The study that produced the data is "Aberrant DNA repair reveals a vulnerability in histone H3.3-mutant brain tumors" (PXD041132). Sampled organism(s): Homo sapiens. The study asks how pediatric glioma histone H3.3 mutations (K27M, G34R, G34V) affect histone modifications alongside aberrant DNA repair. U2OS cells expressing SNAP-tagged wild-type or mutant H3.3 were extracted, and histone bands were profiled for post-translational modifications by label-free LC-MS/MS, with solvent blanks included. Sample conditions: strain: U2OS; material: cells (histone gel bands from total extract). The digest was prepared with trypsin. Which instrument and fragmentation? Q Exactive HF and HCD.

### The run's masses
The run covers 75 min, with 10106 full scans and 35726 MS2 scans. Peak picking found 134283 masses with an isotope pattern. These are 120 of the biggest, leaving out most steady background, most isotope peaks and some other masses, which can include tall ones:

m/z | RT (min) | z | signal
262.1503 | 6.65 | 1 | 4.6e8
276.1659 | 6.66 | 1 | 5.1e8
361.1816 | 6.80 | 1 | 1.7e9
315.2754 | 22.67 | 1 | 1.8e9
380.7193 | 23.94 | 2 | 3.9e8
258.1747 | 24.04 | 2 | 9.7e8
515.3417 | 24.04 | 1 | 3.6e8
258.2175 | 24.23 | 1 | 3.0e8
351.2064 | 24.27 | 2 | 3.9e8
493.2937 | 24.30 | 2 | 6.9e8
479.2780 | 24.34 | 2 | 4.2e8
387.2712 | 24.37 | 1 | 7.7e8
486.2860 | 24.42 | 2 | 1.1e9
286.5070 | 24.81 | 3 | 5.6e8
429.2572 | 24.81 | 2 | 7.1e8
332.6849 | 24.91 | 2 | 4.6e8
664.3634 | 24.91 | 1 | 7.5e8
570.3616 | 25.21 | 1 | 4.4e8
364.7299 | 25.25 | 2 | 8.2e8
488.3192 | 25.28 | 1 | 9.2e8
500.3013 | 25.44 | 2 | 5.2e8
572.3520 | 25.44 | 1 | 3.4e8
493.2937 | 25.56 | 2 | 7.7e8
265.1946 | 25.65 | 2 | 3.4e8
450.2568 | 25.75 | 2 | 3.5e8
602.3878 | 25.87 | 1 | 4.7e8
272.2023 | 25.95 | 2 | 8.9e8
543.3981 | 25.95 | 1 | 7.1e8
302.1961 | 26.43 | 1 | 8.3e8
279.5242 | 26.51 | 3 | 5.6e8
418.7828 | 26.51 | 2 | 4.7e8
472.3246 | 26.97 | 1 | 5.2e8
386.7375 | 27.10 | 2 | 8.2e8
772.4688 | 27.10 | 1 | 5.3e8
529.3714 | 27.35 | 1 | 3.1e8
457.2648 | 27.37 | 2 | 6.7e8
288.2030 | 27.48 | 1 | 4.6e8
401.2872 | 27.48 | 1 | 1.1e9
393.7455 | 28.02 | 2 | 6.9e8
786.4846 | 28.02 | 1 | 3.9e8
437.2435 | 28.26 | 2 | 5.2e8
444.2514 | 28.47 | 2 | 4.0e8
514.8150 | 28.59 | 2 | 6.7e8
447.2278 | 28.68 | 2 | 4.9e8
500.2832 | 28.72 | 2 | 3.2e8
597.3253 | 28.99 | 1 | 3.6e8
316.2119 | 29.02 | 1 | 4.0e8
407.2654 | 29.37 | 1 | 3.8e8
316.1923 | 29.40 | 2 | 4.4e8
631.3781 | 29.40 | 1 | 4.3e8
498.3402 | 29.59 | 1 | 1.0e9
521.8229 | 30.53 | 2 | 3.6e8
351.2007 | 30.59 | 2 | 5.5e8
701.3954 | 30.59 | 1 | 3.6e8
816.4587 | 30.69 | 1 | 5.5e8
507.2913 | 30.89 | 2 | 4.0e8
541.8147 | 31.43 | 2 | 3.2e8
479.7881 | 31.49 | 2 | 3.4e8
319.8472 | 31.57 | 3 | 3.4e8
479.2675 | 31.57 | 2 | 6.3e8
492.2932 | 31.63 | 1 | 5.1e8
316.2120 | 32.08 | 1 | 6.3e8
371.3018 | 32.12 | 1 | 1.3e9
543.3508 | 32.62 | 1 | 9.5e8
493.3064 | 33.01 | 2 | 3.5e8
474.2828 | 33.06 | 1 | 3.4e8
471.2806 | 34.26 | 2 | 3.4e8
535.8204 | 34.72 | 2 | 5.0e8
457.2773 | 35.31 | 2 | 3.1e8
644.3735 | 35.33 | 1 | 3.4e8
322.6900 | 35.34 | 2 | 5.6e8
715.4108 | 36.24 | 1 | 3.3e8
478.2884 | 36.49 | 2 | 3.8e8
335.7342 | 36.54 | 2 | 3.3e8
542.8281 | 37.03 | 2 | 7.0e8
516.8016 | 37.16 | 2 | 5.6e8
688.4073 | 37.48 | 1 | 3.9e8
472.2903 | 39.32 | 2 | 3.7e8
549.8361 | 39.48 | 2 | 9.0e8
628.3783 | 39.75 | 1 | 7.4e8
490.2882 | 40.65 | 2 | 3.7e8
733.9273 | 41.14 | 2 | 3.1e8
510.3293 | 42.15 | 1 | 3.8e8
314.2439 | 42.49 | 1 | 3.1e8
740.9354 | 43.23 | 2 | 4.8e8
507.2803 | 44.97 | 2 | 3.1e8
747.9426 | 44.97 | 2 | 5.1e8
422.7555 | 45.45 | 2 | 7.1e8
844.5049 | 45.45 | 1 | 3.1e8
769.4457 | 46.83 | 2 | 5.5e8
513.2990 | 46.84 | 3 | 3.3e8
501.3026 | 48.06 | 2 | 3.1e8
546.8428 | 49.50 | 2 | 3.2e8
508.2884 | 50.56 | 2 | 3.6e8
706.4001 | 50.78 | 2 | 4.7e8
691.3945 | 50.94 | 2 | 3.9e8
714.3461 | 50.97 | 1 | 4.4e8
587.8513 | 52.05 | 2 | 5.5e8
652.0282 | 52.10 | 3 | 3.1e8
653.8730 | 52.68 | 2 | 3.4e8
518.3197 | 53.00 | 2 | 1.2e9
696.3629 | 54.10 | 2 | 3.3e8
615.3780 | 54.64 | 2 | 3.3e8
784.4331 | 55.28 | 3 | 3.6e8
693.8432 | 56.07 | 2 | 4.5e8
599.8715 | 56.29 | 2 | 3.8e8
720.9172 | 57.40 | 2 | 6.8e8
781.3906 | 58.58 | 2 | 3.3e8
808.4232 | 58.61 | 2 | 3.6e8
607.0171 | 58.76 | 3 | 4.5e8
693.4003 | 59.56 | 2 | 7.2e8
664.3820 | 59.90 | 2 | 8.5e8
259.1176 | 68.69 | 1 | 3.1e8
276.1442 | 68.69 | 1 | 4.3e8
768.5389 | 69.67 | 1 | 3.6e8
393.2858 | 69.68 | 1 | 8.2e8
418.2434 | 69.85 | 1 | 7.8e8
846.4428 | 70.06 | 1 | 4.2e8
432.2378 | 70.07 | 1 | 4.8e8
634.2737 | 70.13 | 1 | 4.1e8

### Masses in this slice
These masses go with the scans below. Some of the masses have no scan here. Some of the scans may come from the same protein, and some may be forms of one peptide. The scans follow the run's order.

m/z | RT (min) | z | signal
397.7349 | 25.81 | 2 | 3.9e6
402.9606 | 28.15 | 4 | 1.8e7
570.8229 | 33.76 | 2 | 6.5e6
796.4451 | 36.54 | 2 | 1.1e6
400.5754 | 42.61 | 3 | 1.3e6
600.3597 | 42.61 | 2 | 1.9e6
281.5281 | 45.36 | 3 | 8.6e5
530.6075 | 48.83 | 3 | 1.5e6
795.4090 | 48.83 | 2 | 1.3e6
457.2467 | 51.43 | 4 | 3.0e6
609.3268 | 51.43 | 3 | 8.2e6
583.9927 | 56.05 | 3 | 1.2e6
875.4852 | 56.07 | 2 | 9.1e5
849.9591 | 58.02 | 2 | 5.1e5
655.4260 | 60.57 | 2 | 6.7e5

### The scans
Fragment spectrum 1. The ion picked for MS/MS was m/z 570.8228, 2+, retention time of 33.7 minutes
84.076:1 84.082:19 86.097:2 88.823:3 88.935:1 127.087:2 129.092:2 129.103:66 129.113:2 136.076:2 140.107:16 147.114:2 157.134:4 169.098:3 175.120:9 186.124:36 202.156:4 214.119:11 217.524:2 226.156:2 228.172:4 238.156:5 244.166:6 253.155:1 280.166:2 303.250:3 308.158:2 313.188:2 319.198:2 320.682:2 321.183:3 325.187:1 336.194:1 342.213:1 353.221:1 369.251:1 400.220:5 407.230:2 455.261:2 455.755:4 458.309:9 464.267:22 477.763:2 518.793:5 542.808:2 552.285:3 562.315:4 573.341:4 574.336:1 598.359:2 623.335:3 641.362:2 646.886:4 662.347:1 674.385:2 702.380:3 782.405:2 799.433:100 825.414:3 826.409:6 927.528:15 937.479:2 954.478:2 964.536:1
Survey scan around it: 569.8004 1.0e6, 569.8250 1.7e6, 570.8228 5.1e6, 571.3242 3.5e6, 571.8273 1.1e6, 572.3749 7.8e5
Interpretation: NVKPEDVK(prop)R (confidence 0.85)
Protein: Mitochondrial-processing peptidase subunit alpha (PMPCA, Q10713)
Peak identities:
175.120 y1
458.309 y3
573.341 y4
702.380 y5
799.433 y6
400.220 y6^2+
927.528 y7
464.267 y7^2+
214.119 b2
342.213 b3
782.405 b7
455.261 y7-H2O^2+
455.755 y7-NH3^2+
325.187 b3-NH3
186.124 a2
562.315 precursor-NH3^2+
226.156 int KP
228.172 int VK
84.082 imm. K-NH3
129.113 imm. R

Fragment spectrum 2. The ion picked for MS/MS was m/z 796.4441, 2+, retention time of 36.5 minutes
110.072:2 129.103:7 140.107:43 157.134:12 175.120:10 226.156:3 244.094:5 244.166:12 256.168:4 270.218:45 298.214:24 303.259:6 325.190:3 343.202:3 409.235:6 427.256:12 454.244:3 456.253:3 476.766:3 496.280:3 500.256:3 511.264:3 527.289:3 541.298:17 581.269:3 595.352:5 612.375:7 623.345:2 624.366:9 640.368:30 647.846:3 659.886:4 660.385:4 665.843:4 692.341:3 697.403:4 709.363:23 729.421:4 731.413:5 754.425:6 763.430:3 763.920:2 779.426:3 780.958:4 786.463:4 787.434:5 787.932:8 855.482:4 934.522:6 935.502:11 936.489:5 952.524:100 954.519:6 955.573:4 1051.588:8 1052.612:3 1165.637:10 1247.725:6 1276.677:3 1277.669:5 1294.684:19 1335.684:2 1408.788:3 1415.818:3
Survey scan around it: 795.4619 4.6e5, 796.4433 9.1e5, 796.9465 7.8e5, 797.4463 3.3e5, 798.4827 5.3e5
Interpretation: K(prop)IENVPTGPNNKPK (confidence 0.90)
Protein: Peptidyl-prolyl cis-trans isomerase H (PPIH, O43447)
Peak identities:
244.166 y2
697.403 y6
754.425 y7
855.482 y8
952.524 y9
476.766 y9^2+
1051.588 y10
1165.637 y11
1294.684 y12
647.846 y12^2+
298.214 b2
427.256 b3
541.298 b4
640.368 b5
129.103 y1-H2O
226.156 y2-H2O
934.522 y9-H2O
935.502 y9-NH3
1276.677 y12-H2O
623.345 b5-NH3
157.134 a1
270.218 a2
612.375 a5
787.434 precursor-H2O^2+
787.932 precursor-NH3^2+
244.094 int EN
454.244 int PNNK
581.269 int PTGPNN

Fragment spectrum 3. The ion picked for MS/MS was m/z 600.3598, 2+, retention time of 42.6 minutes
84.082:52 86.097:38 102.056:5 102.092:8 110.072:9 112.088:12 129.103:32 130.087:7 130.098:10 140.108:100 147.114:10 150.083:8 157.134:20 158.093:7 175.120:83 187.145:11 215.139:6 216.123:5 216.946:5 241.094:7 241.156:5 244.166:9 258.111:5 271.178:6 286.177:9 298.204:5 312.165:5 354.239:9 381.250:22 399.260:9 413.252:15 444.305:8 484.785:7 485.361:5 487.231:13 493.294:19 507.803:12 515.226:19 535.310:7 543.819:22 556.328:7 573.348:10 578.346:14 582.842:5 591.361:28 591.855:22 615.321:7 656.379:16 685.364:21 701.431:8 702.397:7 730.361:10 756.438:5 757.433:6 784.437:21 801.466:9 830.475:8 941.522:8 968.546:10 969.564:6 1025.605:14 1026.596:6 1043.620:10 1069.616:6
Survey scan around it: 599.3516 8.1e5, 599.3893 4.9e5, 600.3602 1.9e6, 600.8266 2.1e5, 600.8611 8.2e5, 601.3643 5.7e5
Interpretation: LTK(prop)VEELRR (confidence 0.90)
Protein: E3 ubiquitin-protein ligase UHRF1 (UHRF1, Q96T88)
Peak identities:
175.120 y1
444.305 y3
573.348 y4
702.397 y5
801.466 y6
493.294 y7^2+
543.819 y8^2+
215.139 b2
399.260 b3
1025.605 b8
158.093 y1-NH3
556.328 y4-NH3
685.364 y5-NH3
784.437 y6-NH3
968.546 y7-NH3
484.785 y7-NH3^2+
535.310 y8-NH3^2+
381.250 b3-H2O
241.156 b4-NH3^2+
187.145 a2
591.361 precursor-H2O^2+
286.177 int TK(prop)
86.097 imm. L/I
102.056 imm. E
112.088 imm. R-NH3

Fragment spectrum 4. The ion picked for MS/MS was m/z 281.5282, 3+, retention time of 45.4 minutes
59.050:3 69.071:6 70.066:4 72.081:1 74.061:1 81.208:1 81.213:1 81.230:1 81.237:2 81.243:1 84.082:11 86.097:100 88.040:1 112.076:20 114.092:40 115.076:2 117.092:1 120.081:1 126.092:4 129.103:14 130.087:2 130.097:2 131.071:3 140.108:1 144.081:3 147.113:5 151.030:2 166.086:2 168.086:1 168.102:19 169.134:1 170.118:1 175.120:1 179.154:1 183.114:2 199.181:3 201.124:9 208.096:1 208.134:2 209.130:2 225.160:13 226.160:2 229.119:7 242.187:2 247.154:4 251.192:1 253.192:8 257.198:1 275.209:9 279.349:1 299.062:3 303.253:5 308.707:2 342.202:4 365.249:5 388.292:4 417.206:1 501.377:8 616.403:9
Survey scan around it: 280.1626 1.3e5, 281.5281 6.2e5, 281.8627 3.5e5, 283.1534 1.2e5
Interpretation: ILDLIKK (confidence 0.98)
Protein: Probable ATP-dependent RNA helicase DDX6 (DDX6, P26196) (or a close relative)
Peak identities:
147.113 y1
74.061 y1^2+
275.209 y2
388.292 y3
501.377 y4
251.192 y4^2+
616.403 y5
308.707 y5^2+
365.249 y6^2+
342.202 b3
129.103 y1-H2O
130.087 y1-NH3
257.198 y2-H2O
199.181 a2
201.124 int LD-CO
229.119 int LD
242.187 int IK
84.082 imm. K-NH3
86.097 imm. L/I
88.040 imm. D

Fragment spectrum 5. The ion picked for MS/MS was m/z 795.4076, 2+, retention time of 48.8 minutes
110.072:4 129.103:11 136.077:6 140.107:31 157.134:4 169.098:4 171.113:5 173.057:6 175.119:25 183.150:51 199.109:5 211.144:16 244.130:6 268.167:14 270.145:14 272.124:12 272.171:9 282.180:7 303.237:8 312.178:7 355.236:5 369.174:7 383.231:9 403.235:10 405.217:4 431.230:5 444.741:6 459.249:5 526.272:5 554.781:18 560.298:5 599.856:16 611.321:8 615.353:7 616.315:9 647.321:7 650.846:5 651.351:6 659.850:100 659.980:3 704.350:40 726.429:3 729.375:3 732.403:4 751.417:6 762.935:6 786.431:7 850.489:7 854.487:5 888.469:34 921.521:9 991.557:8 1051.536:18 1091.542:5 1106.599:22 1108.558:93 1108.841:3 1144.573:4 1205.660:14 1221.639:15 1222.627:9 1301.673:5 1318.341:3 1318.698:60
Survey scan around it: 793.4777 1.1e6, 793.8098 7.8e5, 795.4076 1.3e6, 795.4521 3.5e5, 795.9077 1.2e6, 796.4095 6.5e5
Interpretation: DGVPIGYK(prop)GSTFHR (confidence 0.90)
Protein: Peptidyl-prolyl cis-trans isomerase H (PPIH, O43447)
Peak identities:
175.119 y1
312.178 y2
459.249 y3
560.298 y4
647.321 y5
704.350 y6
888.469 y7
444.741 y7^2+
1051.536 y8
526.272 y8^2+
1108.558 y9
554.781 y9^2+
1221.639 y10
611.321 y10^2+
1318.698 y11
659.850 y11^2+
173.057 b2
272.124 b3
369.174 b4
1091.542 y9-NH3
1301.673 y11-NH3
650.846 y11-H2O^2+
729.375 y13-NH3^2+
244.130 a3
171.113 int IG
183.150 int PI-CO
211.144 int PI
268.167 int PIG
405.217 int GYK(prop)
431.230 int PIGY
615.353 int PIGYK(prop)
110.072 imm. H
136.077 imm. Y
651.351 y11-H2O^2+ 13C

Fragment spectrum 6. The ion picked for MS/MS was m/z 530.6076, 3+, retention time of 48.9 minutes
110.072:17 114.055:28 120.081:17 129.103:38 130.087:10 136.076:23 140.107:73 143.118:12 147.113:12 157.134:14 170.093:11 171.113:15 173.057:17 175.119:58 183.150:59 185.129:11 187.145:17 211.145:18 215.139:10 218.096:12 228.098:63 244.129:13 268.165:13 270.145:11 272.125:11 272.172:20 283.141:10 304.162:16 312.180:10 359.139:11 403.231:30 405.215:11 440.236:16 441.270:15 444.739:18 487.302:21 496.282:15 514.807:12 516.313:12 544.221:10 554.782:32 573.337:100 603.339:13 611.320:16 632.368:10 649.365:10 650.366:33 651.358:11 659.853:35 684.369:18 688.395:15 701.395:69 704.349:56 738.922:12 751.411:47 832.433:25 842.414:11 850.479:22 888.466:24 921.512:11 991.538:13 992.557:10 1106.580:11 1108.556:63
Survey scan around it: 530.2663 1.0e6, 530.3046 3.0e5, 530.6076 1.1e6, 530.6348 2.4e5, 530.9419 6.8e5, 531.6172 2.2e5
The same neutral mass as scan 5, in a different charge state and at about the same time. Recurring here: that scan's y2, y6, y7, y7^2+, y9, y9^2+, y10^2+ and y11^2+.
Interpretation: DGVPIGYK(prop)GSTFHR (confidence 0.90)
Protein: Peptidyl-prolyl cis-trans isomerase H (PPIH, O43447)
Peak identities:
175.119 y1
312.180 y2
704.349 y6
888.466 y7
444.739 y7^2+
1108.556 y9
554.782 y9^2+
611.320 y10^2+
659.853 y11^2+
440.236 y11^3+
173.057 b2
272.125 b3
244.129 a3
268.165 int PIG
405.215 int GYK(prop)
110.072 imm. H
120.081 imm. F
136.076 imm. Y

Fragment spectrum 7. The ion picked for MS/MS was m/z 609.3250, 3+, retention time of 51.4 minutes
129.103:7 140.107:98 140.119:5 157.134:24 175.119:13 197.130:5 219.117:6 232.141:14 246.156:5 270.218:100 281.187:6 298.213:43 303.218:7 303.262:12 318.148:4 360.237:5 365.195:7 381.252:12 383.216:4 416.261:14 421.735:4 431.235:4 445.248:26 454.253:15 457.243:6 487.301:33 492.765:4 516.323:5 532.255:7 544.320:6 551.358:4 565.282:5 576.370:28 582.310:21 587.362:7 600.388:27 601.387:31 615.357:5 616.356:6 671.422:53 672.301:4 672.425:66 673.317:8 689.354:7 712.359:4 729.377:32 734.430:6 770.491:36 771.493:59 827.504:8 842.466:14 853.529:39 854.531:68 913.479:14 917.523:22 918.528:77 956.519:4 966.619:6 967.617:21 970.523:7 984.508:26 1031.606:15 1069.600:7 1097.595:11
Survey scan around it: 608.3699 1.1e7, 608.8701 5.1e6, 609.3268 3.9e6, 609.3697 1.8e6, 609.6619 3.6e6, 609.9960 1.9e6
Interpretation: ASLRDEK(prop)GALFQAHAR (confidence 0.85)
Protein: Acyl-coenzyme A thioesterase 2, mitochondrial (ACOT2, P49753) (or a close relative)
Peak identities:
175.119 y1
246.156 y2
383.216 y3
454.253 y4
582.310 y5
729.377 y6
365.195 y6^2+
842.466 y7
421.735 y7^2+
970.523 y9
913.479 b8
457.243 b8^2+
984.508 b9
492.765 b9^2+
1097.595 b10
219.117 y4-NH3^2+
565.282 y5-NH3
712.359 y6-NH3
956.519 a9
1069.600 a10

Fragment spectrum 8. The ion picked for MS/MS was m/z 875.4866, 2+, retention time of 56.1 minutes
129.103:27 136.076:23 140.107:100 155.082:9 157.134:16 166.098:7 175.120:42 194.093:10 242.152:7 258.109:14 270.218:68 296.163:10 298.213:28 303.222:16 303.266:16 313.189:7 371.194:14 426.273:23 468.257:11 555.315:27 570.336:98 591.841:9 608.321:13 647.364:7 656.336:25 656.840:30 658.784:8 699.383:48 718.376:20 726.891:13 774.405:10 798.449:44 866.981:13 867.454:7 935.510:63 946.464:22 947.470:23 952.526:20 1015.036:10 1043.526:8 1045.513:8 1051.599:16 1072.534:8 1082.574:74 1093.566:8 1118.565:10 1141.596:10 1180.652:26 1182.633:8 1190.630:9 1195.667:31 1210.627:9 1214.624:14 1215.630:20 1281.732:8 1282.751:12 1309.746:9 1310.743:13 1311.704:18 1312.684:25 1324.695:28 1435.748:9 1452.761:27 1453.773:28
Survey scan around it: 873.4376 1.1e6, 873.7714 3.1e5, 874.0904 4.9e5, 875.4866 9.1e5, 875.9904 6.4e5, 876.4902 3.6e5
Interpretation: K(prop)IQELFHVEPGLQR (confidence 0.85)
Protein: E3 ubiquitin-protein ligase UHRF1 (UHRF1, Q96T88)
Peak identities:
175.120 y1
570.336 y5
699.383 y6
798.449 y7
935.510 y8
468.257 y8^2+
1082.574 y9
1195.667 y10
1324.695 y11
1452.761 y12
726.891 y12^2+
298.213 b2
426.273 b3
555.315 b4
952.526 b7
1051.599 b8
1180.652 b9
1435.748 y12-NH3
718.376 y12-NH3^2+
157.134 a1
270.218 a2
866.981 precursor-NH3^2+
155.082 int PG
242.152 int IQ
258.109 int QE
371.194 int IQE
1453.773 y12 13C

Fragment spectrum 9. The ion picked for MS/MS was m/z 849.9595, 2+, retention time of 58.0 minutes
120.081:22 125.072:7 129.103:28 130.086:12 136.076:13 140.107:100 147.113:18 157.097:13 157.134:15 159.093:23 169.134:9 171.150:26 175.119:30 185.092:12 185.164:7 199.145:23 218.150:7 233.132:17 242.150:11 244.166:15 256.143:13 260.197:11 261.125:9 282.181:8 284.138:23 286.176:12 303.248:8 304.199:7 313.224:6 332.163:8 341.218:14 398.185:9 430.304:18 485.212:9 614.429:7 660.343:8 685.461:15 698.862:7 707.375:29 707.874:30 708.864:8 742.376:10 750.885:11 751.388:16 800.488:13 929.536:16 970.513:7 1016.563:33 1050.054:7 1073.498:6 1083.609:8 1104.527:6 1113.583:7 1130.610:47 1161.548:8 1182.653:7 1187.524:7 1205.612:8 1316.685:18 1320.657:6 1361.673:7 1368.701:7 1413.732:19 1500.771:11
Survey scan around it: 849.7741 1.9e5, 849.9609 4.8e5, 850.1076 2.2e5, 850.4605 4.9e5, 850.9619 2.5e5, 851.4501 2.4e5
Interpretation: VVSPWNSEDAK(prop)GLIK (confidence 0.90)
Protein: Pyruvate dehydrogenase E1 component subunit beta, mitochondrial (PDHB, P11177)
Peak identities:
147.113 y1
260.197 y2
430.304 y4
614.429 y5
685.461 y6
800.488 y7
929.536 y8
1016.563 y9
1130.610 y10
1316.685 y11
1413.732 y12
707.375 y12^2+
1500.771 y13
750.885 y13^2+
199.145 b2
286.176 b3
129.103 y1-H2O
130.086 y1-NH3
1113.583 y10-NH3
698.862 y12-NH3^2+
742.376 y13-NH3^2+
171.150 a2
157.097 int SP-CO
185.092 int SP
242.150 int K(prop)G
256.143 int PW-CO
284.138 int PW
398.185 int PWN
485.212 int SPWN
159.093 imm. W
707.874 y12^2+ 13C
751.388 y13^2+ 13C

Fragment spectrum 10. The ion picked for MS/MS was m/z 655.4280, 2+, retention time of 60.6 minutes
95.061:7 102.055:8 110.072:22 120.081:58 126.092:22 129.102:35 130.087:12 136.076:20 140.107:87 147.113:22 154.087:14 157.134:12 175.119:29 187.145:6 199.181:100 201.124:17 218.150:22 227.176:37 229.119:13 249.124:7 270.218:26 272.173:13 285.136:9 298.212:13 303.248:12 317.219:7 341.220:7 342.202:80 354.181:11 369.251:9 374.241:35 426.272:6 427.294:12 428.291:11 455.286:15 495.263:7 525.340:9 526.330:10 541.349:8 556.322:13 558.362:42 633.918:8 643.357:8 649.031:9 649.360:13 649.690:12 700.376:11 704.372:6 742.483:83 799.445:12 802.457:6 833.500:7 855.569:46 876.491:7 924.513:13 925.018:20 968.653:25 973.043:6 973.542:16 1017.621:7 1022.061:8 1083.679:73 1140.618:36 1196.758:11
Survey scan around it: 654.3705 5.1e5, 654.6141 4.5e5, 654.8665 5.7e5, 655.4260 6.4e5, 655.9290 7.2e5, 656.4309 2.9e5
Relative to scan 4, this peptide measures about 467.28 Da heavier. Recurring here: scan 4's b3 and y1. Shifted by that mass: that scan's y2 to 742.483 (y6 here), y3 to 855.569 (y7 here), y4 to 968.653 (y8 here), y5 to 1083.679 (y9 here).
Interpretation: ILDLIK(prop)K(prop)GVAK (confidence 0.90)
Protein: Probable ATP-dependent RNA helicase DDX6 (DDX6, P26196)
Peak identities:
147.113 y1
218.150 y2
317.219 y3
374.241 y4
558.362 y5
742.483 y6
855.569 y7
428.291 y7^2+
968.653 y8
1083.679 y9
1196.758 y10
227.176 b2
342.202 b3
455.286 b4
129.102 y1-H2O
130.087 y1-NH3
201.124 y2-NH3
199.181 a2
427.294 a4
229.119 int LD
270.218 int IK(prop)-CO
298.212 int IK(prop)
341.220 int K(prop)GV
369.251 int K(prop)K(prop)
426.272 int K(prop)K(prop)G
525.340 int K(prop)K(prop)GV

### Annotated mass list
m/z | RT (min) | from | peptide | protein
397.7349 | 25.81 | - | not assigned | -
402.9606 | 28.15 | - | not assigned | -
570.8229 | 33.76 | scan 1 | NVKPEDVK(prop)R | PMPCA
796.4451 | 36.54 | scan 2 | K(prop)IENVPTGPNNKPK | PPIH
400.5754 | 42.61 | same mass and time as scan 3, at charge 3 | LTK(prop)VEELRR | UHRF1
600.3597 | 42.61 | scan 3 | LTK(prop)VEELRR | UHRF1
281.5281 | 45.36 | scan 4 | ILDLIKK | DDX6 (or a close relative)
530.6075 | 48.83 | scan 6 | DGVPIGYK(prop)GSTFHR | PPIH
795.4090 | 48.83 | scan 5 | DGVPIGYK(prop)GSTFHR | PPIH
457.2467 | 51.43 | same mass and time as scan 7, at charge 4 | ASLRDEK(prop)GALFQAHAR | ACOT2 (or a close relative)
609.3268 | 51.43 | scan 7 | ASLRDEK(prop)GALFQAHAR | ACOT2 (or a close relative)
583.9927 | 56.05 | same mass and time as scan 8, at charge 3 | K(prop)IQELFHVEPGLQR | UHRF1
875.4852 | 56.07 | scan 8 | K(prop)IQELFHVEPGLQR | UHRF1
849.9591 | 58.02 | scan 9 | VVSPWNSEDAK(prop)GLIK | PDHB
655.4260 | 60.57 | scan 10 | ILDLIK(prop)K(prop)GVAK | DDX6

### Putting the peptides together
- Scans 2, 5 and 6: 2 peptides of Peptidyl-prolyl cis-trans isomerase H (PPIH, O43447). These scans cover residues 54-67 and 153-166 of its 177 residues.
- Scans 3 and 8: 2 peptides of E3 ubiquitin-protein ligase UHRF1 (UHRF1, Q96T88). These scans cover residues 22-44 of its 793 residues.
- Scans 4 and 10: 2 peptides of Probable ATP-dependent RNA helicase DDX6 (DDX6, P26196). These scans cover residues 226-236 of its 483 residues. 1 of the peptides could also come from a close relative.